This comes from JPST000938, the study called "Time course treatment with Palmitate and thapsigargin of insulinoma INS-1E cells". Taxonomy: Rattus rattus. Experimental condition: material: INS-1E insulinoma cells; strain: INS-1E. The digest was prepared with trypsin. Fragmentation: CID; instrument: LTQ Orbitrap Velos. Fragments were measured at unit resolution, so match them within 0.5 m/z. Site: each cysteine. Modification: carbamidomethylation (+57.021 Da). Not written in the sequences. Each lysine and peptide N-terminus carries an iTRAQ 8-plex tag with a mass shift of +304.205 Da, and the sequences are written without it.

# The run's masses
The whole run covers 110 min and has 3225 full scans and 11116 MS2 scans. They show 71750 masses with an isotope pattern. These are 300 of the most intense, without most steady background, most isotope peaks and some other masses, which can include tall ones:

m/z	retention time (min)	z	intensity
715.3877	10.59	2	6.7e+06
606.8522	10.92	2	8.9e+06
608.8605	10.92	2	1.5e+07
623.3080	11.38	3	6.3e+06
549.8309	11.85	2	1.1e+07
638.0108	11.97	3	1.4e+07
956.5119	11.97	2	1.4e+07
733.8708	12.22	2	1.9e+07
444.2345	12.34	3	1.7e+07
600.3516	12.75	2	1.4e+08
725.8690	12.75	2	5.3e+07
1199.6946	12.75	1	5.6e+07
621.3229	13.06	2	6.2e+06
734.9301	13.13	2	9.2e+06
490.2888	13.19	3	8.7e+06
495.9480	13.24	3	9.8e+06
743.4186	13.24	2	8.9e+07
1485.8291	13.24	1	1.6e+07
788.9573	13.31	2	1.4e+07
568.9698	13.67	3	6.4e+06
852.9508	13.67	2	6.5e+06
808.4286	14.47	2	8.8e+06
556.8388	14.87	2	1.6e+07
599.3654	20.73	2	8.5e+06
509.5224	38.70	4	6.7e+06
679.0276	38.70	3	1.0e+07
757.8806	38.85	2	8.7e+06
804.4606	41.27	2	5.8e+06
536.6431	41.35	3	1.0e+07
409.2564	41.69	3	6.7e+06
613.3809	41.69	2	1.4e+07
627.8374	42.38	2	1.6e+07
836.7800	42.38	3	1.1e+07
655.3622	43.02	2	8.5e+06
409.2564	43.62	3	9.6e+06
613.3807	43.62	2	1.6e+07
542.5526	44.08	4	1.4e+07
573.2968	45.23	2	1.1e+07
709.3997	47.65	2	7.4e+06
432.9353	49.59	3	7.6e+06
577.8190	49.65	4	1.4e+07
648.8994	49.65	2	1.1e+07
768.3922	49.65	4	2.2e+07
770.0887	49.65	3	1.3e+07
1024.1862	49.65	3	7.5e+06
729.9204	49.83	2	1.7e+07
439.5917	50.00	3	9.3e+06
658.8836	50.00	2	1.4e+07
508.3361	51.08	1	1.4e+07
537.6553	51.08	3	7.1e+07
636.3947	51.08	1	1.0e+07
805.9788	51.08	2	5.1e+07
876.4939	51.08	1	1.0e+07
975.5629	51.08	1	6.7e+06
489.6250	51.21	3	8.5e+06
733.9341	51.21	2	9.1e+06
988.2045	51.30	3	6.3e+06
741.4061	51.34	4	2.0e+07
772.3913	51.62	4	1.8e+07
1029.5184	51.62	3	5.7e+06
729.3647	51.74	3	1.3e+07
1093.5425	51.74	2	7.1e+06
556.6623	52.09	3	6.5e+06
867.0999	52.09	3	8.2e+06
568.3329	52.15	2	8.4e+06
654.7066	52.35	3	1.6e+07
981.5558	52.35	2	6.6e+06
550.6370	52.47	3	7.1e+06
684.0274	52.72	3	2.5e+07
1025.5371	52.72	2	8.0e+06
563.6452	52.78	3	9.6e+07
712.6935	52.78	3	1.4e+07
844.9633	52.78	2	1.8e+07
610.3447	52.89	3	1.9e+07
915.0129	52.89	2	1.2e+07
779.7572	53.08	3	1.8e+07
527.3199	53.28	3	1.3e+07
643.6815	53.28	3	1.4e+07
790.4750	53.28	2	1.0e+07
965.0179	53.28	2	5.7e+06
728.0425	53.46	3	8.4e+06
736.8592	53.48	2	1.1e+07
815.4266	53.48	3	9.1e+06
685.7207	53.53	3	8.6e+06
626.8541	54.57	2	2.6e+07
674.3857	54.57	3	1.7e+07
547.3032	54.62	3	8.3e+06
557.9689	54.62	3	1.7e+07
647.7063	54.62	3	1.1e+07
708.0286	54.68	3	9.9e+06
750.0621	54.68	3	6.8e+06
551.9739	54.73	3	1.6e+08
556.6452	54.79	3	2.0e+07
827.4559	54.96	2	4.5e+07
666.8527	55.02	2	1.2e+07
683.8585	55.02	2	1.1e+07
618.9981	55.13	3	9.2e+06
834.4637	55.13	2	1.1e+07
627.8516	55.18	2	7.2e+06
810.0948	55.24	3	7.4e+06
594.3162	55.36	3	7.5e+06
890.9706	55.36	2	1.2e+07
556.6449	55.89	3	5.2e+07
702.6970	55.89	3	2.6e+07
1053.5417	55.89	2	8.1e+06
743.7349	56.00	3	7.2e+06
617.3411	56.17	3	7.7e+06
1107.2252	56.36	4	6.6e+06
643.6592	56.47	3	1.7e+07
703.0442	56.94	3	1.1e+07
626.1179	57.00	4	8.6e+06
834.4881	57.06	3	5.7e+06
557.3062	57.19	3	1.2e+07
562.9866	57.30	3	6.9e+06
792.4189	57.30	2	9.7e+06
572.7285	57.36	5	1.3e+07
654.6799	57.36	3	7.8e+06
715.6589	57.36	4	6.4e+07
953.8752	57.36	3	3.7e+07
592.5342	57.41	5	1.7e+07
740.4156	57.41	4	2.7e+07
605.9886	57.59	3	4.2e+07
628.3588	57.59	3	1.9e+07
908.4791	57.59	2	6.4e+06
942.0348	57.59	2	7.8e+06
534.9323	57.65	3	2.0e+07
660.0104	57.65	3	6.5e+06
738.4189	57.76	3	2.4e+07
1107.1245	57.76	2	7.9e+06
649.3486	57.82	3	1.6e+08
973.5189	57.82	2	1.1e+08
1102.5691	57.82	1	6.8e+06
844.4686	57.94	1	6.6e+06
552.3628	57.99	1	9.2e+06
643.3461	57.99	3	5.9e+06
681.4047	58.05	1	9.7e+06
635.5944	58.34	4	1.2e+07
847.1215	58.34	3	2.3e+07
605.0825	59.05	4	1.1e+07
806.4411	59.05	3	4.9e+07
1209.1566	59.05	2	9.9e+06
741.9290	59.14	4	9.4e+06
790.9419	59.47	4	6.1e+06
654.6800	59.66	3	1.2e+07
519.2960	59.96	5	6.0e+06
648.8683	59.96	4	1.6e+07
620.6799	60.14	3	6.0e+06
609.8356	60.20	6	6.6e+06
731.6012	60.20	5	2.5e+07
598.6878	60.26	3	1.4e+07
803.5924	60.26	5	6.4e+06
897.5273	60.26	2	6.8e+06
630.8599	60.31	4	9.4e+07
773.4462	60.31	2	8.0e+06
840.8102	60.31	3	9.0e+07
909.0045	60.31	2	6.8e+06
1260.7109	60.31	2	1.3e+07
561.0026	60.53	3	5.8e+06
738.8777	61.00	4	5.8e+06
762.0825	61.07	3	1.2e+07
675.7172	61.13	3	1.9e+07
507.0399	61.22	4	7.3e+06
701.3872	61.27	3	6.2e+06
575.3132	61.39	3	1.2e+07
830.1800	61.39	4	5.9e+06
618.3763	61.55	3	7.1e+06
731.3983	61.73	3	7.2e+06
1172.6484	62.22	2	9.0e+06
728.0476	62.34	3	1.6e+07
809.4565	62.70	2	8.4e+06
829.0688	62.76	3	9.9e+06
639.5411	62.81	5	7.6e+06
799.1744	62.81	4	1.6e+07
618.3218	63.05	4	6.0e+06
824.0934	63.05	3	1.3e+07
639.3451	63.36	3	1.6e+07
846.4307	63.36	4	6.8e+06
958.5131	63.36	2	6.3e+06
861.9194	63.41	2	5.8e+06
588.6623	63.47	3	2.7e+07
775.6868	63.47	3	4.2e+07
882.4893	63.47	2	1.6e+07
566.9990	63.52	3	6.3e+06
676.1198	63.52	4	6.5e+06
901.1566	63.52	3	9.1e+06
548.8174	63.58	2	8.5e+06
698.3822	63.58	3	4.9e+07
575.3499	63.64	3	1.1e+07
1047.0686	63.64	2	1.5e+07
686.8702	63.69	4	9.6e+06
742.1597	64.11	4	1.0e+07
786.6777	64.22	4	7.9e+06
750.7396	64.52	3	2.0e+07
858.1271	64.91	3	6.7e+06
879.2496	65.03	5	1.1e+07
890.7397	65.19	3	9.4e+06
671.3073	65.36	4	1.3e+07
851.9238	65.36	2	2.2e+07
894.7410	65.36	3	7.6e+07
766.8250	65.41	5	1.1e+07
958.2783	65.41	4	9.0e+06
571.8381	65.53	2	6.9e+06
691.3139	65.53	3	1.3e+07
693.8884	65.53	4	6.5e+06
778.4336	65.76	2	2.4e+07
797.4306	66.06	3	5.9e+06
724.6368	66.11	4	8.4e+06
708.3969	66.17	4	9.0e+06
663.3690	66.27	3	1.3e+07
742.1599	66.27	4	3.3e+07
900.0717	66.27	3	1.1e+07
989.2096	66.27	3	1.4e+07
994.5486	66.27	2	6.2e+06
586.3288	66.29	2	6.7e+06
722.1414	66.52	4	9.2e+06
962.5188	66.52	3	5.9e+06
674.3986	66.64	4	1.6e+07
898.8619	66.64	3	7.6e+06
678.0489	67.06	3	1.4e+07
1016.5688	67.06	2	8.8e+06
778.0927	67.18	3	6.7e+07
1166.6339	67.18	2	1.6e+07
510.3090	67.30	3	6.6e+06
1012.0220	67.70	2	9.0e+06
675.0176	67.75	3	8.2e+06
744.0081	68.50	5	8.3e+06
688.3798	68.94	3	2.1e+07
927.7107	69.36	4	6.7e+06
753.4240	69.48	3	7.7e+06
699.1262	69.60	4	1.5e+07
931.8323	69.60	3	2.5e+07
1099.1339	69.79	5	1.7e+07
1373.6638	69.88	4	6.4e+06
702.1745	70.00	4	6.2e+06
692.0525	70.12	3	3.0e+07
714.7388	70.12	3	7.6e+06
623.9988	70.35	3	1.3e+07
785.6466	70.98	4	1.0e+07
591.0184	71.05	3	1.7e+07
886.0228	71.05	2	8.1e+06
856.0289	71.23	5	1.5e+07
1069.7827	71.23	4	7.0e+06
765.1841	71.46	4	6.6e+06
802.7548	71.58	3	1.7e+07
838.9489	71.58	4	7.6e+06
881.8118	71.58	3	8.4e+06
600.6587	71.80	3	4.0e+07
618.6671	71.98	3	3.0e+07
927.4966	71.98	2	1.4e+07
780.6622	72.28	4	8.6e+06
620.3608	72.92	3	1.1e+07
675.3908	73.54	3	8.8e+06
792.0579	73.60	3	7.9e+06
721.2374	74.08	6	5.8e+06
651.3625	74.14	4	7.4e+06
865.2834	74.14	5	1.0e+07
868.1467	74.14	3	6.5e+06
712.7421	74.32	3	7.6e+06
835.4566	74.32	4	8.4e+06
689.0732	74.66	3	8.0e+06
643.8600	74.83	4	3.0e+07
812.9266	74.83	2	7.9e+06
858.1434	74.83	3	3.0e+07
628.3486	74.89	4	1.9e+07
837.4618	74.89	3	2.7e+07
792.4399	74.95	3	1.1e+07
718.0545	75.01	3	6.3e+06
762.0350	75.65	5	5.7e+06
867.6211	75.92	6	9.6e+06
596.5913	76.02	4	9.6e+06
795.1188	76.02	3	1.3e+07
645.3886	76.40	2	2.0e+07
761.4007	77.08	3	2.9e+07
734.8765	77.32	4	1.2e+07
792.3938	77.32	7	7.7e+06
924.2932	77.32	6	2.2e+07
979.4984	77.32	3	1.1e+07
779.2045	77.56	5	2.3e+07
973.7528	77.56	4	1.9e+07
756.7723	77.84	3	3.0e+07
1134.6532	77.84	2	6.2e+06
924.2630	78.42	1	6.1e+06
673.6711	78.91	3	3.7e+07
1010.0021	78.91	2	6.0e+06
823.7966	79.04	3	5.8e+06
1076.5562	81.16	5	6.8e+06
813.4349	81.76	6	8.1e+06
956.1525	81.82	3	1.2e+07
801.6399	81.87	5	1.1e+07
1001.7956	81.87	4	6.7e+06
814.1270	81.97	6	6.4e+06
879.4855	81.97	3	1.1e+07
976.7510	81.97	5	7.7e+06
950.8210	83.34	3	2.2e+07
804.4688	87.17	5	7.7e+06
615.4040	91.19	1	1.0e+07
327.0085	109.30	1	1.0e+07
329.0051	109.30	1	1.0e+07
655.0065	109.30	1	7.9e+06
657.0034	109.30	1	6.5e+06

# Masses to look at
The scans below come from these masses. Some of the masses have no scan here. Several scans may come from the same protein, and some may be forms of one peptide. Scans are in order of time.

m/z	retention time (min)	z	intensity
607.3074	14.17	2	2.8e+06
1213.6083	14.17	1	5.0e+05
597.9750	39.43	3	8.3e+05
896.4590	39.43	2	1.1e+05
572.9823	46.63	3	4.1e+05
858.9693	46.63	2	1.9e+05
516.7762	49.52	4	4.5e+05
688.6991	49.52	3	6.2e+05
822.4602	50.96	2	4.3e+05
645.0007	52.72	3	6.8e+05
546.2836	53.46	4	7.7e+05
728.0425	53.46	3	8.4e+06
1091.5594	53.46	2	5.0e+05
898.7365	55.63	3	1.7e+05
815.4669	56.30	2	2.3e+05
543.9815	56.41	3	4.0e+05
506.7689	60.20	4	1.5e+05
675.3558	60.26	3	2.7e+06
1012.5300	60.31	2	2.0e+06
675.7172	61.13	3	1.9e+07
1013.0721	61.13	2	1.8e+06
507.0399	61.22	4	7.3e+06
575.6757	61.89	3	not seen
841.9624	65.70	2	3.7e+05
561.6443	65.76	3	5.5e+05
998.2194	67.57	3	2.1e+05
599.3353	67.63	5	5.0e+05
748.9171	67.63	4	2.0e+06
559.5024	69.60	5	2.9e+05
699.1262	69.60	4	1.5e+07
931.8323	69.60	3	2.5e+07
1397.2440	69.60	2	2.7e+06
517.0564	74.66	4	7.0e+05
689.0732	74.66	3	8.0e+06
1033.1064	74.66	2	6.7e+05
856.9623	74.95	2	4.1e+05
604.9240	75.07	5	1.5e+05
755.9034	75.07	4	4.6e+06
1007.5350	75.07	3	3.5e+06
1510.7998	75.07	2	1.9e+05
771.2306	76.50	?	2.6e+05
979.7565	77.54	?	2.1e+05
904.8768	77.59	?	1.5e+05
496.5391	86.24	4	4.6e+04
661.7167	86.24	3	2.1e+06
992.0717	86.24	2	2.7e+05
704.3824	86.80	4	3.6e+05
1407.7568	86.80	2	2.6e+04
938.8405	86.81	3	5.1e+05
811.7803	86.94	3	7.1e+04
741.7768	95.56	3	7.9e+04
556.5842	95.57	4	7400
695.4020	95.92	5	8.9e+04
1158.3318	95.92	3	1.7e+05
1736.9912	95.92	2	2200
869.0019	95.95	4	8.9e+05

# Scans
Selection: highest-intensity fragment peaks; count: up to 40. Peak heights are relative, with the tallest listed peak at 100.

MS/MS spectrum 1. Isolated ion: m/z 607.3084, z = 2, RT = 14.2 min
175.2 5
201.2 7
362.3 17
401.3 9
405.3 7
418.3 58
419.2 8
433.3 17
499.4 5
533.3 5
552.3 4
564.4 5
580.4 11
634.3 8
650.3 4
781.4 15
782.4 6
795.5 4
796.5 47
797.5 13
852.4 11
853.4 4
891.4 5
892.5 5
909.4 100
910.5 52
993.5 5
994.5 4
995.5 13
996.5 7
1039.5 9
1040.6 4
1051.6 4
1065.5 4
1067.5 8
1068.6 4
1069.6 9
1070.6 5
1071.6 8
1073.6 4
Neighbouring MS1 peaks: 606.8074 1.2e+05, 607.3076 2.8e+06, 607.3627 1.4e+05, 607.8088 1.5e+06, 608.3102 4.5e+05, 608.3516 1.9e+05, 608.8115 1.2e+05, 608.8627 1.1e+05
Sequence: GAFTDNER - 99%
Protein: Presequence protease, mitochondrial (Pitrm1, A0A0G2K6D5, Rattus norvegicus)
Fragment ions:
| m/z | ion |
|---|---|
| 175.2 | y1 |
| 362.3 | b1 |
| 401.3 | y3-17 |
| 405.3 | a2 |
| 418.3 | y3 |
| 419.2 | y3 iso1 |
| 433.3 | b2 |
| 533.3 | y4 |
| 552.3 | a3 |
| 580.4 | b3 |
| 634.3 | y5 |
| 781.4 | y6 |
| 782.4 | y6 iso1 |
| 796.5 | b5 |
| 797.5 | b5 iso1 |
| 852.4 | y7 |
| 853.4 | y7 iso1 |
| 1039.5 | b7 |
| 1040.6 | b7 iso1 |

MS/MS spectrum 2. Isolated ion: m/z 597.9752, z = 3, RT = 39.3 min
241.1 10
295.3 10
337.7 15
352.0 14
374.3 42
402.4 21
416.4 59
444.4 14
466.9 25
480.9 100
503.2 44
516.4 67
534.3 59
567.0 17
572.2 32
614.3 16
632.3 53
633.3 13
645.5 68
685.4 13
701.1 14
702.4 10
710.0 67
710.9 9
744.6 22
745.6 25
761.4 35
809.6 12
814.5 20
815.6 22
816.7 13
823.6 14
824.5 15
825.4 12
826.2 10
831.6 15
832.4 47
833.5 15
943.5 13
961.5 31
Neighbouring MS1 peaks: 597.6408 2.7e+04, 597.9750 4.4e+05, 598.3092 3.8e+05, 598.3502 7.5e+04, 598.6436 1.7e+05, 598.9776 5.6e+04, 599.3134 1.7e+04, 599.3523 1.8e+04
Sequence: RQLEEAEEEAQR - 99%
Protein: Myosin-9 (Myh9, Q62812, Rattus norvegicus)
Fragment ions:
| m/z | ion |
|---|---|
| 295.3 | b2^2 |
| 352.0 | b3^2 |
| 374.3 | y3 |
| 416.4 | b4^2 |
| 480.9 | b5^2 |
| 503.2 | y4 |
| 516.4 | b6^2 |
| 614.3 | y5-18 |
| 632.3 | y5 |
| 633.3 | y5 iso1 |
| 645.5 | b8^2 |
| 685.4 | b3-17 |
| 701.1 | b9-18^2 |
| 710.0 | b9^2 |
| 745.6 | b10^2 |
| 761.4 | y6 |
| 809.6 | b11^2 |
| 814.5 | b4-17 |
| 831.6 | b4 |
| 832.4 | y7 |
| 833.5 | y7 iso1 |
| 943.5 | y8-18 or b5-17 |
| 961.5 | y8 |

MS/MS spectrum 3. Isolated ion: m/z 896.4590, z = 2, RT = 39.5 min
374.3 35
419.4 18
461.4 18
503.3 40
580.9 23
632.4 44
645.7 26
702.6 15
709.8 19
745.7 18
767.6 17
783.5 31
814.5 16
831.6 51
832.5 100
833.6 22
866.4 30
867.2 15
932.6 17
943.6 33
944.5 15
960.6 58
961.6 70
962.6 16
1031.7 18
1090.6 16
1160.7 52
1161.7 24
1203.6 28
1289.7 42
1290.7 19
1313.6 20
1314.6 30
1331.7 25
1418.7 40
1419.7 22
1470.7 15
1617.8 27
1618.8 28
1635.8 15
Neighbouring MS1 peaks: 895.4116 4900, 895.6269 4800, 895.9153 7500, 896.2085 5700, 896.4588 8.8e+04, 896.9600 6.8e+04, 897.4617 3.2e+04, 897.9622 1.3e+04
Same neutral mass as scan 2, at another charge and at about the same time. The peaks in common include that scan's b8^2, b9^2, b10^2, y3, y4, y5, y7 and y8.
Sequence: RQLEEAEEEAQR - 99%
Protein: Myosin-9 (Myh9, Q62812, Rattus norvegicus)
Fragment ions:
| m/z | ion |
|---|---|
| 374.3 | y3 |
| 461.4 | b1 |
| 503.3 | y4 |
| 580.9 | b7^2 |
| 632.4 | y5 |
| 645.7 | b8^2 |
| 702.6 | b3 |
| 709.8 | b9^2 |
| 745.7 | b10^2 |
| 814.5 | b4-17 |
| 831.6 | b4 |
| 832.5 | y7 |
| 833.6 | y7 iso1 |
| 932.6 | a5 |
| 943.6 | b5-17 |
| 944.5 | b5-17 iso1 |
| 960.6 | b5 |
| 961.6 | y8 |
| 962.6 | y8 iso1 |
| 1031.7 | b6 |
| 1090.6 | y9 |
| 1160.7 | b7 |
| 1161.7 | b7 iso1 |
| 1203.6 | y10 |
| 1289.7 | b8 |
| 1290.7 | b8 iso1 |
| 1313.6 | y11-18 |
| 1314.6 | y11-17 |
| 1331.7 | y11 |
| 1418.7 | b9 |
| 1419.7 | b9 iso1 |
| 1617.8 | b11 |
| 1618.8 | b11 iso1 |

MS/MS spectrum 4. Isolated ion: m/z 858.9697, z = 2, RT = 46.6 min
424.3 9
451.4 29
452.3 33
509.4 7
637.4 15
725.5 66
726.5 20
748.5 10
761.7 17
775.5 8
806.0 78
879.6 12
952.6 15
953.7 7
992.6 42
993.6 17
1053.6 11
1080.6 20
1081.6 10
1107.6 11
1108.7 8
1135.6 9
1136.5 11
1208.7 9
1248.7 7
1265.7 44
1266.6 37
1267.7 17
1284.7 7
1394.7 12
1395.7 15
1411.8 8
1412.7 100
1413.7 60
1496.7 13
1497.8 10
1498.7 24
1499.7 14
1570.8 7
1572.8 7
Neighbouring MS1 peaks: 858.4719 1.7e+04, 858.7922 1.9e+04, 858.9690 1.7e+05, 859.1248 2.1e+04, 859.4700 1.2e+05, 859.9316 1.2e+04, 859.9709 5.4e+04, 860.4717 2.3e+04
Sequence: FGTDLNQGEK - 99%
Protein: Striatin 4 (Strn4, A0A8I6AK86, Rattus norvegicus)
Fragment ions:
| m/z | ion |
|---|---|
| 424.3 | a1 |
| 451.4 | y1 |
| 452.3 | b1 |
| 509.4 | b2 |
| 637.4 | y3 |
| 725.5 | b4 |
| 726.5 | b4 iso1 |
| 748.5 | y4-17 |
| 879.6 | y5 |
| 952.6 | b6 |
| 953.7 | b6 iso1 |
| 992.6 | y6 |
| 993.6 | y6 iso1 |
| 1080.6 | b7 |
| 1081.6 | b7 iso1 |
| 1107.6 | y7 |
| 1108.7 | y7 iso1 |
| 1208.7 | y8 |
| 1265.7 | y9 |

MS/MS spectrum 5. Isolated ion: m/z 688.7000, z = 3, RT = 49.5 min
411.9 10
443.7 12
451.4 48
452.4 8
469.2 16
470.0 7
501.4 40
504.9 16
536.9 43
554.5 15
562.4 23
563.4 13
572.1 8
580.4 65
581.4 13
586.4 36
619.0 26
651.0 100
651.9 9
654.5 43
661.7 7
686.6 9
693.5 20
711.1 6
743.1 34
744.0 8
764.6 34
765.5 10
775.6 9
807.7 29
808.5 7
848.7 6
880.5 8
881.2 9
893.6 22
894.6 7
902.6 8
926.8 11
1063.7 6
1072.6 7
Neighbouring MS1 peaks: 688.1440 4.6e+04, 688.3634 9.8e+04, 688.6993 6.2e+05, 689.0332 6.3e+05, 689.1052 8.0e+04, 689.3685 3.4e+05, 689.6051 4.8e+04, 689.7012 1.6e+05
Sequence: RM(ox)YDDAVEAIEK - 99%
Protein: alpha-1,2-Mannosidase (Man1a2, D3ZR49, Rattus norvegicus)
Fragment ions:
| m/z | ion |
|---|---|
| 443.7 | b4^2 |
| 451.4 | y1 |
| 452.4 | y1 iso1 |
| 501.4 | b5^2 |
| 536.9 | b6^2 |
| 562.4 | y2-18 |
| 580.4 | y2 |
| 581.4 | y2 iso1 |
| 586.4 | b7^2 |
| 651.0 | b8^2 |
| 686.6 | b9^2 |
| 693.5 | y3 |
| 743.1 | b10^2 |
| 764.6 | y4 |
| 765.5 | y4 iso1 |
| 807.7 | b11^2 |
| 893.6 | y5 |
| 894.6 | y5 iso1 |
| 1063.7 | y7 |
| 1072.6 | b6 |

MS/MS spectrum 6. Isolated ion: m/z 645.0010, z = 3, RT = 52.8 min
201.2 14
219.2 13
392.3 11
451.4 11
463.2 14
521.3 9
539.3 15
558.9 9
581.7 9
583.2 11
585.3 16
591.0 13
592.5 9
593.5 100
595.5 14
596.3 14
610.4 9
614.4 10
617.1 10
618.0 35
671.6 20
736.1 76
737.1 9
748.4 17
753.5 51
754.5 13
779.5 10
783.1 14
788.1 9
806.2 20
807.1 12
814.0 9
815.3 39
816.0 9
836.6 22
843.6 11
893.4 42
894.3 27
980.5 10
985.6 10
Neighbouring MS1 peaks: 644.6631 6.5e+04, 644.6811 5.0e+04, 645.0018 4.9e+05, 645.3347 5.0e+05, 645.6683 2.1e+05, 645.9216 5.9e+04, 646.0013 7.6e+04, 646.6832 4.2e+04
Sequence: MSRQSSVSFRSGGSR - 55%
Protein: Keratin, type II cytoskeletal 5 (KRT5, P13647, Homo sapiens) (or a close relative), a common contaminant, if the peptide is right
Fragment ions:
| m/z | ion |
|---|---|
| 463.2 | y5 |
| 736.1 | b10^2 |
| 779.5 | b11^2 |
| 836.6 | b13^2 |

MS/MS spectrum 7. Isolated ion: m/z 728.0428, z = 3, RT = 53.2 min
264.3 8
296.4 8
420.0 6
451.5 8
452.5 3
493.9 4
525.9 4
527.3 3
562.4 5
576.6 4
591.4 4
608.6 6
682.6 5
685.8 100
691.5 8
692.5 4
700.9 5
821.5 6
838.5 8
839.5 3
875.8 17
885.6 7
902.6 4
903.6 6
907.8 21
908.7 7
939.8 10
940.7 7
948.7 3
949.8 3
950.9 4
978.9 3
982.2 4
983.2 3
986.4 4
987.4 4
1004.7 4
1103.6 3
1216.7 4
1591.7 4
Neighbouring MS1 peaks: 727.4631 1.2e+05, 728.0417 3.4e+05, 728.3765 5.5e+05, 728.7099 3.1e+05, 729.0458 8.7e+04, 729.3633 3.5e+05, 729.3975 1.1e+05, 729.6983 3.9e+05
Sequence: GAEEM(ox)ETVIPVDIM(ox)RR - 99%
Protein: Parkinson disease protein 7 homolog (Park7, O88767, Rattus norvegicus)
Fragment ions:
| m/z | ion |
|---|---|
| 296.4 | y4^2 |
| 562.4 | b3 |
| 591.4 | y4 |
| 608.6 | y10^2 |
| 691.5 | b4 |
| 692.5 | b4 iso1 |
| 838.5 | b5 |
| 839.5 | b5 iso1 |
| 875.8 | y14^2 |
| 885.6 | y7-17 |
| 902.6 | y7 |
| 1004.7 | b15^2 |
| 1591.7 | b12 |

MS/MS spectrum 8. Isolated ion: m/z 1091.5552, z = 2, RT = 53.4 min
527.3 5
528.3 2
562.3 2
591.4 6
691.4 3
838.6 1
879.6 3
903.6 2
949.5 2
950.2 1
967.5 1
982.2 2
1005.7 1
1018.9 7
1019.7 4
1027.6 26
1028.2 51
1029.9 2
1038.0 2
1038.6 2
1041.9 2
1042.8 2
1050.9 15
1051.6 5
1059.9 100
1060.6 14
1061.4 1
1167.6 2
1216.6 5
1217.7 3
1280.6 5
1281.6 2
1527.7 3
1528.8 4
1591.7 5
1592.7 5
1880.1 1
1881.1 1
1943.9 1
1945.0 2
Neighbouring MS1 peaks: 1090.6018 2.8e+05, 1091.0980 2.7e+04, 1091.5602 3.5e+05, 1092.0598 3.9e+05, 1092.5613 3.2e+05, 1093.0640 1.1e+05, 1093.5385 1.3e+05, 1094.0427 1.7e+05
The same neutral mass as scan 7, in a different charge state and at about the same time. Shared peaks include that scan's b3, b4, b12 and y4.
Sequence: GAEEM(ox)ETVIPVDIM(ox)RR - 90%
Protein: Parkinson disease protein 7 homolog (Park7, O88767, Rattus norvegicus)
Fragment ions:
| m/z | ion |
|---|---|
| 562.3 | b3 |
| 591.4 | y4 |
| 691.4 | b4 |
| 1167.6 | b8 |
| 1280.6 | b9 |
| 1281.6 | b9 iso1 |
| 1591.7 | b12 |
| 1592.7 | b12 iso1 |

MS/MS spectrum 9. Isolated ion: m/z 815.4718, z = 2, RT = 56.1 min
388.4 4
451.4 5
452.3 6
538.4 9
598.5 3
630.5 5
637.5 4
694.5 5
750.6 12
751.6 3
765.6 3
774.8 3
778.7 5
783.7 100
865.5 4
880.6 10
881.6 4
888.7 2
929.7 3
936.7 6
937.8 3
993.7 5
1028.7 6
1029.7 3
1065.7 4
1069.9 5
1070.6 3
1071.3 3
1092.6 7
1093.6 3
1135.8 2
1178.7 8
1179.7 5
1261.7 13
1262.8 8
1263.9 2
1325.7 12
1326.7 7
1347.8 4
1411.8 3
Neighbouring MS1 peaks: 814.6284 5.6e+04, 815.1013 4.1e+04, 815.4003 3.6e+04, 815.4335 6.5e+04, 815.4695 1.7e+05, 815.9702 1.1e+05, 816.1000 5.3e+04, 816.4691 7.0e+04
Sequence: M(ox)LEADLVSK - 99%
Protein: Tudor domain-containing protein 7 (Tdrd7, Q9R1R4, Rattus norvegicus)
Fragment ions:
| m/z | ion |
|---|---|
| 451.4 | y1 |
| 452.3 | b1 |
| 538.4 | y2 |
| 637.5 | y3 |
| 694.5 | b3 |
| 750.6 | y4 |
| 751.6 | y4 iso1 |
| 765.6 | b4 |
| 865.5 | y5 |
| 880.6 | b5 |
| 881.6 | b5 iso1 |
| 936.7 | y6 |
| 937.8 | y6 iso1 |
| 993.7 | b6 |
| 1065.7 | y7 |
| 1092.6 | b7 |
| 1093.6 | b7 iso1 |
| 1178.7 | y8 |
| 1179.7 | b8 |

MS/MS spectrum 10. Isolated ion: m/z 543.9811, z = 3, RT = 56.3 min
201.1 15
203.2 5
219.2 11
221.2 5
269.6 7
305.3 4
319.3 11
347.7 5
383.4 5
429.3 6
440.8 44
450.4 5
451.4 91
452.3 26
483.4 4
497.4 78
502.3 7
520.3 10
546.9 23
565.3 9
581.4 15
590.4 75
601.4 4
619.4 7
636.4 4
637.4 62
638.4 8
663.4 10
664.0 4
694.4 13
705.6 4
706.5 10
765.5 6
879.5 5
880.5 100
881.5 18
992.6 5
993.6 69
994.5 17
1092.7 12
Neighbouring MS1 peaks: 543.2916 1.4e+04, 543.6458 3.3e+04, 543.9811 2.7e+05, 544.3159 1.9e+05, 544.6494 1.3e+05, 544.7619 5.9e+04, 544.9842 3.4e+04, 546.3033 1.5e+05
Same neutral mass as scan 9, in a different charge state and at about the same time. Shared peaks include scan 9's b3, b4, b5, b6, b7, y1 and y3.
Sequence: M(ox)LEADLVSK - 99%
Protein: Tudor domain-containing protein 7 (Tdrd7, Q9R1R4, Rattus norvegicus)
Fragment ions:
| m/z | ion |
|---|---|
| 269.6 | y2^2 |
| 319.3 | y3^2 |
| 383.4 | b4^2 |
| 440.8 | b5^2 |
| 451.4 | y1 |
| 497.4 | b6^2 |
| 520.3 | y2-18 |
| 546.9 | b7^2 |
| 565.3 | b2 |
| 619.4 | y3-18 |
| 637.4 | y3 |
| 638.4 | y3 iso1 |
| 694.4 | b3 |
| 765.5 | b4 |
| 880.5 | b5 |
| 881.5 | b5 iso1 |
| 993.6 | b6 |
| 994.5 | b6 iso1 |
| 1092.7 | b7 |

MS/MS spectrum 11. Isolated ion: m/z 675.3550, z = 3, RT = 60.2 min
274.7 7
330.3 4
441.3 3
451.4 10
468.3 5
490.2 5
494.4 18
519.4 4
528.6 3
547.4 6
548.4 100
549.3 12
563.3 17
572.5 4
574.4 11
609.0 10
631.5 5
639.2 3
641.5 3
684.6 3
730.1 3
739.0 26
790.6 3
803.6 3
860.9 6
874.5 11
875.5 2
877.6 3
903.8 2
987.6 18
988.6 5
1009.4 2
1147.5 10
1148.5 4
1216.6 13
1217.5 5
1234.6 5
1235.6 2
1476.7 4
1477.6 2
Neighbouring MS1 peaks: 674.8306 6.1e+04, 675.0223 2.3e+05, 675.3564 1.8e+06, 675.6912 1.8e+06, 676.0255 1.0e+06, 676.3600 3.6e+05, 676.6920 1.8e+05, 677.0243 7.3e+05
Sequence: YYDQICSIEPK - 99%
Protein: Programmed cell death 6-interacting protein (Pdcd6ip, Q9QZA2, Rattus norvegicus)
Fragment ions:
| m/z | ion |
|---|---|
| 274.7 | y2^2 |
| 451.4 | y1 |
| 468.3 | b1 |
| 494.4 | b5^2 |
| 519.4 | y6^2 |
| 548.4 | y2 |
| 549.3 | y2 iso1 |
| 574.4 | b6^2 |
| 609.0 | b7-18^2 |
| 631.5 | b2 |
| 730.1 | b9-18^2 |
| 739.0 | b9^2 |
| 790.6 | y4 |
| 874.5 | b4 |
| 875.5 | b4 iso1 |
| 877.6 | y5 |
| 987.6 | b5 |
| 988.6 | b5 iso1 |
| 1147.5 | b6 |
| 1148.5 | b6 iso1 |
| 1216.6 | b7-18 |
| 1217.5 | b7-18 iso1 |
| 1234.6 | b7 |
| 1235.6 | b7 iso1 |
| 1476.7 | b9 |
| 1477.6 | b9 iso1 |

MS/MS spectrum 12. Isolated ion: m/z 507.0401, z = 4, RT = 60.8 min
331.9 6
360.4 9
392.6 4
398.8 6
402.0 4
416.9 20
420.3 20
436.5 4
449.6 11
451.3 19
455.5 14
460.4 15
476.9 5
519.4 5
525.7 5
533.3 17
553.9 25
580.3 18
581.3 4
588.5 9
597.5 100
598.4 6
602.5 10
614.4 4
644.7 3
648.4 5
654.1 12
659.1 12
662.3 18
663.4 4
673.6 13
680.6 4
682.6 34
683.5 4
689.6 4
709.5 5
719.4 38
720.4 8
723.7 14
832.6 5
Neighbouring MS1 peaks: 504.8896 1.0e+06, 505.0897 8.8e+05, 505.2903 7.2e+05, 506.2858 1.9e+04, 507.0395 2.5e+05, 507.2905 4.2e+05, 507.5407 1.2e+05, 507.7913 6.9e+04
Sequence: DLEGLSQRLEEK - 50%; or DVEALSQRLEEK - 50%
The evidence is split between these peptides.
Protein: Myosin-9 (Myh9, Q62812, Rattus norvegicus), if the peptide is right
Fragment ions (best match):
| m/z | ion |
|---|---|
| 420.3 | b1 |
| 451.3 | y1 |
| 455.5 | y9^3 |
| 460.4 | b6^2 |
| 533.3 | b2 |
| 553.9 | y6^2 |
| 580.3 | y2 |
| 581.3 | y2 iso1 |
| 588.5 | y7-18^2 |
| 597.5 | y7^2 |
| 602.5 | b8^2 |
| 654.1 | y8^2 |
| 659.1 | b9^2 |
| 662.3 | b3 |
| 663.4 | b3 iso1 |
| 673.6 | y9-18^2 |
| 682.6 | y9^2 |
| 709.5 | y3 |
| 719.4 | b4 |
| 720.4 | b4 iso1 |
| 723.7 | b10^2 |

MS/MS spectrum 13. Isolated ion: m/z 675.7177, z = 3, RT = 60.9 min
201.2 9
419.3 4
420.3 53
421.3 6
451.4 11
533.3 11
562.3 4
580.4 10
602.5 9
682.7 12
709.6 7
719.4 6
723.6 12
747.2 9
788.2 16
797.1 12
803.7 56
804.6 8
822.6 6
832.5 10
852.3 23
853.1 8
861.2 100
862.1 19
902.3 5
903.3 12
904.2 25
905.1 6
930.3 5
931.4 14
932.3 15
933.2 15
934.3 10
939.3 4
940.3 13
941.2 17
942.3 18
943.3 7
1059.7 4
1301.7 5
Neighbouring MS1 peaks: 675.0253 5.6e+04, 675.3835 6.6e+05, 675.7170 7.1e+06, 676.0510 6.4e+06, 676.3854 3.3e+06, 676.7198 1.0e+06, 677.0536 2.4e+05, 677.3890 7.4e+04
Sequence: DLEGLSQRLEEK - 98%
Protein: Myosin-9 (Myh9, Q62812, Rattus norvegicus)
Fragment ions:
| m/z | ion |
|---|---|
| 420.3 | b1 |
| 421.3 | b1 iso1 |
| 451.4 | y1 |
| 533.3 | b2 |
| 562.3 | y2-18 |
| 580.4 | y2 |
| 602.5 | b8^2 |
| 682.7 | y9^2 |
| 709.6 | y3 |
| 719.4 | b4 |
| 723.6 | b10^2 |
| 747.2 | y10^2 |
| 788.2 | b11^2 |
| 803.7 | y11^2 |
| 822.6 | y4 |
| 832.5 | b5 |

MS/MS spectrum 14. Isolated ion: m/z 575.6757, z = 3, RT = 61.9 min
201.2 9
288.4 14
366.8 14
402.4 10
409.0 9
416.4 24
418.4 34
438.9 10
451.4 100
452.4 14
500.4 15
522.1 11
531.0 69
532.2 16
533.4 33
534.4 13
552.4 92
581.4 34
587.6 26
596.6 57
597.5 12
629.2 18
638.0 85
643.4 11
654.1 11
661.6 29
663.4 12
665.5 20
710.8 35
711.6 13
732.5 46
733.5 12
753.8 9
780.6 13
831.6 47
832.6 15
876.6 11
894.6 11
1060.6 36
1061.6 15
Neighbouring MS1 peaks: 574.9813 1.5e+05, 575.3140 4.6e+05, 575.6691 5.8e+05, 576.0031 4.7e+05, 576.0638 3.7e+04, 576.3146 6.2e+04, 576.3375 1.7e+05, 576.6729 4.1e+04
Sequence: INEAVNDLTK - 90%
Protein: Tetratricopeptide repeat domain 13 (Ttc13, A0A8I5YBY2, Rattus norvegicus)
Fragment ions:
| m/z | ion |
|---|---|
| 366.8 | b4^2 |
| 416.4 | b5^2 |
| 418.4 | b1 |
| 438.9 | y5-18^2 |
| 451.4 | y1 |
| 452.4 | y1 iso1 |
| 531.0 | b7^2 |
| 552.4 | y2 |
| 587.6 | b8^2 |
| 629.2 | b9-18^2 |
| 638.0 | b9^2 |
| 643.4 | b3-18 |
| 661.6 | b3 |
| 665.5 | y3 |
| 732.5 | b4 |
| 733.5 | b4 iso1 |
| 780.6 | y4 |
| 831.6 | b5 |
| 832.6 | b5 iso1 |
| 876.6 | y5-18 |
| 894.6 | y5 |
| 1060.6 | b7 |
| 1061.6 | b7 iso1 |

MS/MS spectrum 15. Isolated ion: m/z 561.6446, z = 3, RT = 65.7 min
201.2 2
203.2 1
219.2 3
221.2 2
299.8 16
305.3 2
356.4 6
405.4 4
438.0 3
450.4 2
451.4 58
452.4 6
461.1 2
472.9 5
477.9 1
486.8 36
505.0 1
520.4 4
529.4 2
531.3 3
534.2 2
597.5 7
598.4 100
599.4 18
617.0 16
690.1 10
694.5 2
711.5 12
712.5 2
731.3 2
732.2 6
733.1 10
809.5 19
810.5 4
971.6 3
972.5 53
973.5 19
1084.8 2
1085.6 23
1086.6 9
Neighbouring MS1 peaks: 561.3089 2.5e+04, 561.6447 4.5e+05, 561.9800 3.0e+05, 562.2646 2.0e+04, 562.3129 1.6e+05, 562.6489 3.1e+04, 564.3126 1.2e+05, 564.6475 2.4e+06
Sequence: PEYDYLFK - 99%
Protein: Ras-related protein Rab-1A (Rab1A, Q6NYB7, Rattus norvegicus) (or a close relative)
Fragment ions:
| m/z | ion |
|---|---|
| 299.8 | y2^2 |
| 356.4 | y3^2 |
| 405.4 | b4^2 |
| 438.0 | y4^2 |
| 451.4 | y1 |
| 452.4 | y1 iso1 |
| 486.8 | b5^2 |
| 531.3 | b2 |
| 598.4 | y2 |
| 599.4 | y2 iso1 |
| 617.0 | b7^2 |
| 711.5 | y3 |
| 712.5 | y3 iso1 |
| 809.5 | b4 |
| 810.5 | b4 iso1 |
| 971.6 | y5-18 |
| 972.5 | b5 |
| 973.5 | b5 iso1 |
| 1085.6 | b6 |
| 1086.6 | b6 iso1 |

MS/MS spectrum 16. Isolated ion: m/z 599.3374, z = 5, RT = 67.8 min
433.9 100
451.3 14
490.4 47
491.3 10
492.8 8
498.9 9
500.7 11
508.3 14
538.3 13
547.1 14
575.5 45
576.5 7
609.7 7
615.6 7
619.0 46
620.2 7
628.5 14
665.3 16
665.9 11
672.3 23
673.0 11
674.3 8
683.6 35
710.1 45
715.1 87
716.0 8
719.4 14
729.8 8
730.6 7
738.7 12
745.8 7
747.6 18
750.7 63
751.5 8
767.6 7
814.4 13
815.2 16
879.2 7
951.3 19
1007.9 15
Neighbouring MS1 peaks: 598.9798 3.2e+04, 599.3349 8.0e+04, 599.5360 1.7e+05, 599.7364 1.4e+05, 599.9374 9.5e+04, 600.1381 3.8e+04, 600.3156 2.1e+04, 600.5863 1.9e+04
Sequence: SVIDLRPEDVAQESGILGDRSK - 99%
Protein: Synaptotagmin-like protein 4 (Sytl4, Q8VHQ7, Rattus norvegicus)
Fragment ions:
| m/z | ion |
|---|---|
| 433.9 | y5^2 |
| 451.3 | y1 |
| 490.4 | y6^2 |
| 498.9 | y11^3 |
| 538.3 | y2 |
| 547.1 | y7^2 |
| 575.5 | y8^2 |
| 619.0 | y9^2 |
| 665.3 | b9^2 |
| 683.6 | y10^2 |
| 715.1 | b10^2 |
| 719.4 | b4 |
| 747.6 | y11^2 |
| 750.7 | b11^2 |
| 814.4 | b12^2 or b5-18 |
| 879.2 | b13^2 |
| 951.3 | b15^2 |
| 1007.9 | b16^2 |

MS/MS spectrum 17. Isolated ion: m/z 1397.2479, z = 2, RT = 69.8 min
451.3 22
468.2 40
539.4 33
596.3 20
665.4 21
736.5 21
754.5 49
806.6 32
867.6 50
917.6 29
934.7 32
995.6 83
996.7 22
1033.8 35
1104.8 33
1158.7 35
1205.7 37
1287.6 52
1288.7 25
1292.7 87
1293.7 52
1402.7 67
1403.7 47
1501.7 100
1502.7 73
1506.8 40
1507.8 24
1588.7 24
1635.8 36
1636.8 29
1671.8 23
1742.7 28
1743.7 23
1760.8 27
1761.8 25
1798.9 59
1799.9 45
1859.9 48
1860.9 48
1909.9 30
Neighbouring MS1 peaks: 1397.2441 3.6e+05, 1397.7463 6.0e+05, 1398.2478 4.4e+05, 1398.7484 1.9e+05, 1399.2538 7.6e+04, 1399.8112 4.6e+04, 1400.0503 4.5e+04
Sequence: YAGSALQYEDVSTAVQNLQK - 99%
Protein: Vacuolar protein sorting-associated protein VTA1 homolog (Vta1, A6JP73, Rattus norvegicus)
Fragment ions:
| m/z | ion |
|---|---|
| 451.3 | y1 |
| 468.2 | b1 |
| 539.4 | b2 |
| 596.3 | b3 |
| 665.4 | b4-18 |
| 736.5 | b5-18 |
| 754.5 | b5 |
| 806.6 | y4 |
| 867.6 | b6 |
| 917.6 | y5-17 |
| 934.7 | y5 |
| 995.6 | b7 |
| 996.7 | b7 iso1 |
| 1033.8 | y6 |
| 1104.8 | y7 |
| 1158.7 | b8 |
| 1205.7 | y8 |
| 1287.6 | b9 |
| 1288.7 | b9 iso1 |
| 1292.7 | y9 |
| 1293.7 | y9 iso1 |
| 1402.7 | b10 |
| 1403.7 | b10 iso1 |
| 1501.7 | b11 |
| 1502.7 | b11 iso1 |
| 1506.8 | y11 |
| 1507.8 | y11 iso1 |
| 1588.7 | b12 |
| 1635.8 | y12 |
| 1636.8 | y12 iso1 |
| 1671.8 | b13-18 |
| 1742.7 | b14-18 |
| 1743.7 | b14-18 iso1 |
| 1760.8 | b14 |
| 1761.8 | b14 iso1 |
| 1798.9 | y13 |
| 1799.9 | y13 iso1 |
| 1859.9 | b15 |
| 1860.9 | b15 iso1 |

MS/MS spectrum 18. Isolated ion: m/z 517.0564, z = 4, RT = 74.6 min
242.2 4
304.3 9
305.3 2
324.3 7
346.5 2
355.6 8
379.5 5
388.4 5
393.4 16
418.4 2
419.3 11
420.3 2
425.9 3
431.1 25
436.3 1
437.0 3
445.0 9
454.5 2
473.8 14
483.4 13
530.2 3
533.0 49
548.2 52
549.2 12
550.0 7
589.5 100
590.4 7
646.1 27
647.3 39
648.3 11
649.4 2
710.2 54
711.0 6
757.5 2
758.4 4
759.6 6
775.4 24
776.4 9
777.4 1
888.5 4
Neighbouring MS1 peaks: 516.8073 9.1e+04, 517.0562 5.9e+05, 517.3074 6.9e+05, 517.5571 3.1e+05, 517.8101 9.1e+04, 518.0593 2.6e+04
Sequence: LKDVLLQVEDER - 99%
Protein: Myosin-9 (Myh9, Q62812, Rattus norvegicus)
Fragment ions:
| m/z | ion |
|---|---|
| 304.3 | y2 |
| 324.3 | y5^2 |
| 388.4 | y6^2 |
| 418.4 | b1 |
| 419.3 | y3 |
| 420.3 | y3 iso1 |
| 425.9 | b2^2 |
| 445.0 | y7^2 |
| 483.4 | b3^2 |
| 530.2 | y4-18 |
| 533.0 | b4^2 |
| 548.2 | y4 |
| 549.2 | y4 iso1 |
| 589.5 | b5^2 |
| 646.1 | b6^2 |
| 647.3 | y5 |
| 648.3 | y5 iso1 |
| 710.2 | b7^2 |
| 757.5 | y6-18 |
| 758.4 | y6-17 |
| 759.6 | b8^2 |
| 775.4 | y6 |
| 776.4 | y6 iso1 |
| 888.5 | y7 |

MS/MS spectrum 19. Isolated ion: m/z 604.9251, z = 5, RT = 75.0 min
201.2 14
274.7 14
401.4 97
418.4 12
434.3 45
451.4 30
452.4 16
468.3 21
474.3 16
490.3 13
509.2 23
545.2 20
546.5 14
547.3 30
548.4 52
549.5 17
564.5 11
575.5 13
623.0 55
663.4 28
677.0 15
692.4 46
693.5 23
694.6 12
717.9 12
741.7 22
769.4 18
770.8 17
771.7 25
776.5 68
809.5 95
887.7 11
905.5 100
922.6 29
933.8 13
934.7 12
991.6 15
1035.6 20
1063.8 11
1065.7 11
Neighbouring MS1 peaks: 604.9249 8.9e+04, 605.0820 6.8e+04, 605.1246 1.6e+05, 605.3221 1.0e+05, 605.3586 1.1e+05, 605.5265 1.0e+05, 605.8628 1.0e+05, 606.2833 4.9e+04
Sequence: YLECSALQQDGVKEVFAEAVR - 90%
Protein: Rho-related GTP-binding protein RhoG (Rhog, Q32PX6, Rattus norvegicus)
Fragment ions:
| m/z | ion |
|---|---|
| 468.3 | b1 |
| 474.3 | y4 |
| 545.2 | y5 |
| 677.0 | y9^2 |
| 692.4 | y6 |
| 693.5 | y6 iso1 |
| 776.5 | b11-18^2 |

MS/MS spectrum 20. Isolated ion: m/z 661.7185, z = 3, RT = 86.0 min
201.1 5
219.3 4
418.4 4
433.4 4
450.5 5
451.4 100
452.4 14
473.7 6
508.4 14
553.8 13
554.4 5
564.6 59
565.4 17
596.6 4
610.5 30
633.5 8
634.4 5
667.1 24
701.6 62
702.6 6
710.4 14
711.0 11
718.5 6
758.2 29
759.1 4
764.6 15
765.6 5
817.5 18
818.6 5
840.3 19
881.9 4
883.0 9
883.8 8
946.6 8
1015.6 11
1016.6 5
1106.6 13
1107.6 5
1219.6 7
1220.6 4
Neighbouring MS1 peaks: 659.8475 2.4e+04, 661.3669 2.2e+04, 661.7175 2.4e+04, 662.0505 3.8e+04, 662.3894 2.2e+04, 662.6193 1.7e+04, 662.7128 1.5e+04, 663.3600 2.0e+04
Sequence: INDAVECLLSLK - 99%
Protein: Bifunctional glutamate/proline--tRNA ligase (Eprs1, A0A8I6GJ92, Rattus norvegicus)
Fragment ions:
| m/z | ion |
|---|---|
| 418.4 | b1 |
| 433.4 | y1-18 |
| 451.4 | y1 |
| 452.4 | y1 iso1 |
| 473.7 | b6^2 |
| 553.8 | b7^2 |
| 564.6 | y2 |
| 565.4 | y2 iso1 |
| 610.5 | b8^2 |
| 667.1 | b9^2 |
| 701.6 | b10-18^2 |
| 710.4 | b10^2 |
| 718.5 | b4 |
| 758.2 | b11-18^2 |
| 764.6 | y4 |
| 765.6 | y4 iso1 |
| 817.5 | b5 |
| 818.6 | b5 iso1 |
| 946.6 | b6 |
| 1106.6 | b7 |
| 1107.6 | b7 iso1 |
| 1219.6 | b8 |
| 1220.6 | b8 iso1 |

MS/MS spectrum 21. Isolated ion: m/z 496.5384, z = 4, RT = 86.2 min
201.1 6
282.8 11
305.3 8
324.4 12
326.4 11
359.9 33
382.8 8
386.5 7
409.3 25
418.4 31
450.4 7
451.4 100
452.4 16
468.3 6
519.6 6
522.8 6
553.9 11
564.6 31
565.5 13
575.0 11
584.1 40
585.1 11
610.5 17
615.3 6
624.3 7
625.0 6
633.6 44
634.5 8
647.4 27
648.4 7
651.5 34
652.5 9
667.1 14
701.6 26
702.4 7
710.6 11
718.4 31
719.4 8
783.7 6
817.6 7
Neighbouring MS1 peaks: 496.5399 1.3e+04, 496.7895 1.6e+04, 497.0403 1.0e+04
Same neutral mass as scan 20, at another charge and at about the same time. Recurring here: that scan's b4, b5, b7^2, b8^2, b9^2, b10^2, y1 and y2.
Sequence: INDAVECLLSLK - 99%
Protein: Bifunctional glutamate/proline--tRNA ligase (Eprs1, A0A8I6GJ92, Rattus norvegicus)
Fragment ions:
| m/z | ion |
|---|---|
| 282.8 | y2^2 |
| 324.4 | b3^2 |
| 326.4 | y3^2 |
| 359.9 | b4^2 |
| 382.8 | y4^2 |
| 409.3 | b5^2 |
| 418.4 | b1 |
| 451.4 | y1 |
| 452.4 | y1 iso1 |
| 519.6 | y6^2 |
| 553.9 | b7^2 |
| 564.6 | y2 |
| 565.5 | y2 iso1 |
| 575.0 | y7-18^2 |
| 584.1 | y7^2 |
| 610.5 | b8^2 |
| 633.6 | y8^2 |
| 647.4 | b3 |
| 648.4 | b3 iso1 |
| 651.5 | y3 |
| 652.5 | y3 iso1 |
| 667.1 | b9^2 |
| 710.6 | b10^2 |
| 718.4 | b4 |
| 719.4 | b4 iso1 |
| 783.7 | y11^2 |
| 817.6 | b5 |

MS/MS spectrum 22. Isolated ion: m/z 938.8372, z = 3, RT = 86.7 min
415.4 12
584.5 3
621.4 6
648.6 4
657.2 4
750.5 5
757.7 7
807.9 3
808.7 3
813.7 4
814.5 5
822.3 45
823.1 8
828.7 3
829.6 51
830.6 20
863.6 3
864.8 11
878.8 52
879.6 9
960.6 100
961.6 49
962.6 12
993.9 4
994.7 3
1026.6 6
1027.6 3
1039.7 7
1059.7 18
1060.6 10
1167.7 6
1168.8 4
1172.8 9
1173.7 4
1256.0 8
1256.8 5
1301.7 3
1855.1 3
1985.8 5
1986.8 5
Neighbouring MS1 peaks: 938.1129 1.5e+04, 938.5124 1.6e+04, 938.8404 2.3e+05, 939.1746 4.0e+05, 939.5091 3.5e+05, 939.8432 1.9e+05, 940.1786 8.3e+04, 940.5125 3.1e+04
Sequence: GVRPDPLQQW(diox)ELVPIEVFEAR - 90%
Protein: SET binding factor 1 (Sbf1, M0RAP5, Rattus norvegicus)
Fragment ions:
| m/z | ion |
|---|---|
| 415.4 | b5^2 |
| 584.5 | b8^2 |
| 621.4 | y5 |
| 648.6 | b9^2 |
| 750.5 | y6 |
| 757.7 | b10^2 |
| 822.3 | b11^2 |
| 829.6 | b5 |
| 830.6 | b5 iso1 |
| 863.6 | y7 |
| 878.8 | b12^2 |
| 960.6 | y8 |
| 961.6 | y8 iso1 |
| 993.9 | y16^2 |
| 1039.7 | b7 |
| 1059.7 | y9 |
| 1060.6 | y9 iso1 |
| 1167.7 | b8 |
| 1172.8 | y10 |
| 1173.7 | y10 iso1 |
| 1301.7 | y11 |
| 1855.1 | b13 |

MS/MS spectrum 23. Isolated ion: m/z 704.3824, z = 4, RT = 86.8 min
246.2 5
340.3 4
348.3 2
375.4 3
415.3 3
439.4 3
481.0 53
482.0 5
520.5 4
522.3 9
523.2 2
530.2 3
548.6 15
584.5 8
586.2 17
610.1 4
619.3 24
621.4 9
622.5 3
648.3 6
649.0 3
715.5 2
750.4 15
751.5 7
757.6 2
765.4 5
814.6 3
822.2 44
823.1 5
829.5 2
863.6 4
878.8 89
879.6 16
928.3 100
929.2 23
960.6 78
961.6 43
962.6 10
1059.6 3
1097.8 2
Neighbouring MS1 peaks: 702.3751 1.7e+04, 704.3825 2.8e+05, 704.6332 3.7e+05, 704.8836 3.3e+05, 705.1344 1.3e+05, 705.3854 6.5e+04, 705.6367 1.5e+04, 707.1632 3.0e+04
Same neutral mass as scan 22, in a different charge state and at about the same time. Shared peaks include scan 22's b10^2, b11^2, b12^2, y5, y6, y7, y8 and y9.
Sequence: GVRPDPLQQW(diox)ELVPIEVFEAR - 90%
Protein: SET binding factor 1 (Sbf1, M0RAP5, Rattus norvegicus)
Fragment ions:
| m/z | ion |
|---|---|
| 246.2 | y2 |
| 375.4 | y3 |
| 415.3 | b5^2 |
| 481.0 | y8^2 |
| 520.5 | b7^2 |
| 522.3 | y4 |
| 523.2 | y4 iso1 |
| 584.5 | b8^2 |
| 621.4 | y5 |
| 622.5 | y5 iso1 |
| 648.3 | b9^2 |
| 750.4 | y6 |
| 757.6 | b10^2 |
| 822.2 | b11^2 |
| 829.5 | b5 |
| 863.6 | y7 |
| 878.8 | b12^2 |
| 928.3 | b13^2 |
| 960.6 | y8 |
| 961.6 | y8 iso1 |
| 1059.6 | y9 |

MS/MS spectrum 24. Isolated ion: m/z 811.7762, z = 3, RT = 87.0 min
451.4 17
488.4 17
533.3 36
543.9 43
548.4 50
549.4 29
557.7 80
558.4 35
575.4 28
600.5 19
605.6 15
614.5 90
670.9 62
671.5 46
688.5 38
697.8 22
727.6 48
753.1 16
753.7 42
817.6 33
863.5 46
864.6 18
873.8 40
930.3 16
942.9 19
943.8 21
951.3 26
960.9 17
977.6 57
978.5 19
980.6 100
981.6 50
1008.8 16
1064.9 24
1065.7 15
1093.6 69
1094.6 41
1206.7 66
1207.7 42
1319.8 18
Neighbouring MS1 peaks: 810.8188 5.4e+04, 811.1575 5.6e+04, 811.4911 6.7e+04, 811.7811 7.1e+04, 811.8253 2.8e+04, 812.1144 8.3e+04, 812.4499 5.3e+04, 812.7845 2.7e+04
Sequence: LDTGGDNHLLLYELSSIIR - 99%
Protein: cAMP and cAMP-inhibited cGMP 3',5'-cyclic phosphodiesterase 10A (Pde10a, Q9QYJ6, Rattus norvegicus)
Fragment ions:
| m/z | ion |
|---|---|
| 488.4 | y4 |
| 533.3 | b2 |
| 557.7 | b8^2 |
| 575.4 | y5 |
| 605.6 | b9-18^2 |
| 614.5 | b9^2 |
| 670.9 | b10^2 |
| 688.5 | y6 |
| 727.6 | b11^2 |
| 817.6 | y7 |
| 863.5 | b6 |
| 864.6 | b6 iso1 |
| 873.8 | b13^2 |
| 930.3 | b14^2 |
| 951.3 | y17^2 |
| 977.6 | b7 |
| 978.5 | b7 iso1 |
| 980.6 | y8 |
| 981.6 | y8 iso1 |
| 1008.8 | y18^2 |
| 1064.9 | b17-18^2 |
| 1093.6 | y9 |
| 1094.6 | y9 iso1 |
| 1206.7 | y10 |
| 1207.7 | y10 iso1 |
| 1319.8 | y11 |

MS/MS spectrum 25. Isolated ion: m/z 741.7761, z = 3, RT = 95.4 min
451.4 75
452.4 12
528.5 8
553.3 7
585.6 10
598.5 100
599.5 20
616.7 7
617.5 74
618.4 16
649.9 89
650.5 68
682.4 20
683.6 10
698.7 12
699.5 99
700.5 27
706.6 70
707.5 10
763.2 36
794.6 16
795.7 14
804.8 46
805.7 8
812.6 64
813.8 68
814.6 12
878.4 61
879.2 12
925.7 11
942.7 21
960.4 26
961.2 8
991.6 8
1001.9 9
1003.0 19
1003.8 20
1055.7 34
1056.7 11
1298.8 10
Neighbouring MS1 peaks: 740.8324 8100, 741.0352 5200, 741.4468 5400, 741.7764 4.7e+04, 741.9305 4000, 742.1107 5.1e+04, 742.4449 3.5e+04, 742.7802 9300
Sequence: QAIPDIINEILTFK - 99%
Protein: Mitogen-activated protein kinase kinase kinase 4 (Map3k4, A0A8I5ZUS1, Rattus norvegicus)
Fragment ions:
| m/z | ion |
|---|---|
| 451.4 | y1 |
| 452.4 | y1 iso1 |
| 528.5 | b7^2 |
| 585.6 | b8^2 |
| 598.5 | y2 |
| 617.5 | b3 |
| 618.4 | b3 iso1 |
| 649.9 | b9^2 |
| 682.4 | y3-17 |
| 683.6 | y3-17 iso1 |
| 699.5 | y3 |
| 700.5 | y3 iso1 |
| 706.6 | b10^2 |
| 763.2 | b11^2 |
| 794.6 | y4-18 |
| 812.6 | y4 |
| 813.8 | b12^2 |
| 878.4 | b13-18^2 |
| 925.7 | y5 |
| 942.7 | b6 |
| 1055.7 | b7 |
| 1056.7 | b7 iso1 |
| 1298.8 | b9 |

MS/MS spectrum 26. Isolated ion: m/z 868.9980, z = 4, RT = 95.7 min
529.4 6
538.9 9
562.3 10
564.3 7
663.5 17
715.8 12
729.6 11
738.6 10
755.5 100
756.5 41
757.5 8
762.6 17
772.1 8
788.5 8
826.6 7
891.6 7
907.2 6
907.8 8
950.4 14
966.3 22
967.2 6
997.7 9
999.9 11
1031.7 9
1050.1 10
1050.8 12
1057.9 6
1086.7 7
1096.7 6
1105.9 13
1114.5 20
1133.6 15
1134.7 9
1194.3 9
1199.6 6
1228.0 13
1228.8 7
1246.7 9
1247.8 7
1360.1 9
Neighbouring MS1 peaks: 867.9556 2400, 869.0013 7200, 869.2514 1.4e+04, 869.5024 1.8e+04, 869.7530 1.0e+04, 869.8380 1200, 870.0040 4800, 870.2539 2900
Sequence: STAVVEQGGIQTVDQLIKELPELLQR - 99%
Protein: Programmed cell death 6-interacting protein (Pdcd6ip, Q9QZA2, Rattus norvegicus)
Fragment ions:
| m/z | ion |
|---|---|
| 529.4 | y4 |
| 538.9 | b8^2 |
| 564.3 | b3 |
| 663.5 | b4 |
| 715.8 | y9^2 |
| 738.6 | b12^2 or y6-17 |
| 755.5 | y6 |
| 756.5 | y6 iso1 |
| 762.6 | b5 |
| 772.1 | y10^2 |
| 891.6 | b6 |
| 950.4 | y13^2 |
| 966.3 | b16^2 |
| 997.7 | y8 |
| 999.9 | y14^2 |
| 1050.1 | y15^2 |
| 1114.5 | y16^2 |
| 1133.6 | b9 |
| 1134.7 | b9 iso1 |
| 1199.6 | y18^2 |
| 1228.0 | y19^2 |
| 1246.7 | b10 |
| 1247.8 | b10 iso1 |
| 1360.1 | b20^2 |

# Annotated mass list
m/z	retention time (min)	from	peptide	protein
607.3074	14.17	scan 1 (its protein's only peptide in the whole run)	GAFTDNER	Pitrm1 (rests on one peptide)
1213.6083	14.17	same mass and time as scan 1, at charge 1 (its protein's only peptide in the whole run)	GAFTDNER	Pitrm1 (rests on one peptide)
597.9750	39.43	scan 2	RQLEEAEEEAQR	Myh9
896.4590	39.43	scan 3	RQLEEAEEEAQR	Myh9
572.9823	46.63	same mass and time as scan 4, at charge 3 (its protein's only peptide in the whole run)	FGTDLNQGEK	Strn4 (rests on one peptide)
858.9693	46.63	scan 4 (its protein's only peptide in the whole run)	FGTDLNQGEK	Strn4 (rests on one peptide)
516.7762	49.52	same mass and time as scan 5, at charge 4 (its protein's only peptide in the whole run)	RM(ox)YDDAVEAIEK	Man1a2 (rests on one peptide)
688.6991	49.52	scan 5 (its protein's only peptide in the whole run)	RM(ox)YDDAVEAIEK	Man1a2 (rests on one peptide)
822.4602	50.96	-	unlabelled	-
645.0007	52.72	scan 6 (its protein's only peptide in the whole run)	MSRQSSVSFRSGGSR (uncertain)	KRT5 of Homo sapiens (or a close relative), a contaminant, if the peptide is right (rests on one peptide)
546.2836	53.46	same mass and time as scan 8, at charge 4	GAEEM(ox)ETVIPVDIM(ox)RR	Park7
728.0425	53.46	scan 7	GAEEM(ox)ETVIPVDIM(ox)RR	Park7
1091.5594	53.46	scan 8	GAEEM(ox)ETVIPVDIM(ox)RR	Park7
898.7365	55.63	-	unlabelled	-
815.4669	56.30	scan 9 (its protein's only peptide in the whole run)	M(ox)LEADLVSK	Tdrd7 (rests on one peptide)
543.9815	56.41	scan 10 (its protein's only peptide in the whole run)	M(ox)LEADLVSK	Tdrd7 (rests on one peptide)
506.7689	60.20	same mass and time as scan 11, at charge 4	YYDQICSIEPK	Pdcd6ip
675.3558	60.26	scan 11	YYDQICSIEPK	Pdcd6ip
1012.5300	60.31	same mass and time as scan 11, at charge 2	YYDQICSIEPK	Pdcd6ip
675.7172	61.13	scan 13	DLEGLSQRLEEK	Myh9
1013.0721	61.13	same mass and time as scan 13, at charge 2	DLEGLSQRLEEK	Myh9
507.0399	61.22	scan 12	DLEGLSQRLEEK (uncertain)	Myh9, if the peptide is right
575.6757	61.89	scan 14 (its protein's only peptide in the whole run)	INEAVNDLTK	Ttc13 (rests on one peptide)
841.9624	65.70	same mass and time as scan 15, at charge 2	PEYDYLFK	Rab1A (or a close relative)
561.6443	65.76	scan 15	PEYDYLFK	Rab1A (or a close relative)
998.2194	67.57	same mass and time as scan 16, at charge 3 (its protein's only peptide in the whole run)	SVIDLRPEDVAQESGILGDRSK	Sytl4 (rests on one peptide)
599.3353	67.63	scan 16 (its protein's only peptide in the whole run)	SVIDLRPEDVAQESGILGDRSK	Sytl4 (rests on one peptide)
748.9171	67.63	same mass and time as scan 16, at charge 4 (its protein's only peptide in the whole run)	SVIDLRPEDVAQESGILGDRSK	Sytl4 (rests on one peptide)
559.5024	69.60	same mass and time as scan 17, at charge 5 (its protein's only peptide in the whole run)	YAGSALQYEDVSTAVQNLQK	Vta1 (rests on one peptide)
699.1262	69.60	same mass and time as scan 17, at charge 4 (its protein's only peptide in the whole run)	YAGSALQYEDVSTAVQNLQK	Vta1 (rests on one peptide)
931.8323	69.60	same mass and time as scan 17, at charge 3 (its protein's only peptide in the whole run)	YAGSALQYEDVSTAVQNLQK	Vta1 (rests on one peptide)
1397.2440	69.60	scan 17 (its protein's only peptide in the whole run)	YAGSALQYEDVSTAVQNLQK	Vta1 (rests on one peptide)
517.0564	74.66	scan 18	LKDVLLQVEDER	Myh9
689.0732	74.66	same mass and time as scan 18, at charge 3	LKDVLLQVEDER	Myh9
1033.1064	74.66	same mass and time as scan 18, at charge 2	LKDVLLQVEDER	Myh9
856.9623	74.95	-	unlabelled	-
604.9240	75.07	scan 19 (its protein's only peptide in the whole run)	YLECSALQQDGVKEVFAEAVR	Rhog (rests on one peptide)
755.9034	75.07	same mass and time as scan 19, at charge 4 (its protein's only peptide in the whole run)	YLECSALQQDGVKEVFAEAVR	Rhog (rests on one peptide)
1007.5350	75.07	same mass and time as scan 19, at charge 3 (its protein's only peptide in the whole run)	YLECSALQQDGVKEVFAEAVR	Rhog (rests on one peptide)
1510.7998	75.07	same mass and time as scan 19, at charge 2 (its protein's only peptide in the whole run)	YLECSALQQDGVKEVFAEAVR	Rhog (rests on one peptide)
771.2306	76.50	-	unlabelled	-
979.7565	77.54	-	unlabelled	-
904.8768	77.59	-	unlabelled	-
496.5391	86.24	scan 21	INDAVECLLSLK	Eprs1
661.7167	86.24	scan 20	INDAVECLLSLK	Eprs1
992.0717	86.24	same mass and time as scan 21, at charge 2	INDAVECLLSLK	Eprs1
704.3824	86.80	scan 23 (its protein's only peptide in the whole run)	GVRPDPLQQW(diox)ELVPIEVFEAR	Sbf1 (rests on one peptide)
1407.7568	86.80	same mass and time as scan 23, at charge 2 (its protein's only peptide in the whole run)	GVRPDPLQQW(diox)ELVPIEVFEAR	Sbf1 (rests on one peptide)
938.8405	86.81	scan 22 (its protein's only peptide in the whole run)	GVRPDPLQQW(diox)ELVPIEVFEAR	Sbf1 (rests on one peptide)
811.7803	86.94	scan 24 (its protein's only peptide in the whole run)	LDTGGDNHLLLYELSSIIR	Pde10a (rests on one peptide)
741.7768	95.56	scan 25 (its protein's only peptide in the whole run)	QAIPDIINEILTFK	Map3k4 (rests on one peptide)
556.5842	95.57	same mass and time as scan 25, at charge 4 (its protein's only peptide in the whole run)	QAIPDIINEILTFK	Map3k4 (rests on one peptide)
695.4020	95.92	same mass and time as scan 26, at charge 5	STAVVEQGGIQTVDQLIKELPELLQR	Pdcd6ip
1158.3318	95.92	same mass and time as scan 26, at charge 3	STAVVEQGGIQTVDQLIKELPELLQR	Pdcd6ip
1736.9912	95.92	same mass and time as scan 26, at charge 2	STAVVEQGGIQTVDQLIKELPELLQR	Pdcd6ip
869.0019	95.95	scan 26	STAVVEQGGIQTVDQLIKELPELLQR	Pdcd6ip

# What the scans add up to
- Scans 2, 3, 13 and 18: 3 peptides of Myosin-9 (Myh9, Q62812, Rattus norvegicus). These scans cover residues 1394-1405, 1845-1856 and 1878-1889 of its 1961 residues. Scan 12 may belong here too.
- Scans 11 and 26: 2 peptides of Programmed cell death 6-interacting protein (Pdcd6ip, Q9QZA2, Rattus norvegicus). These scans cover residues 71-81 and 426-451 of its 873 residues.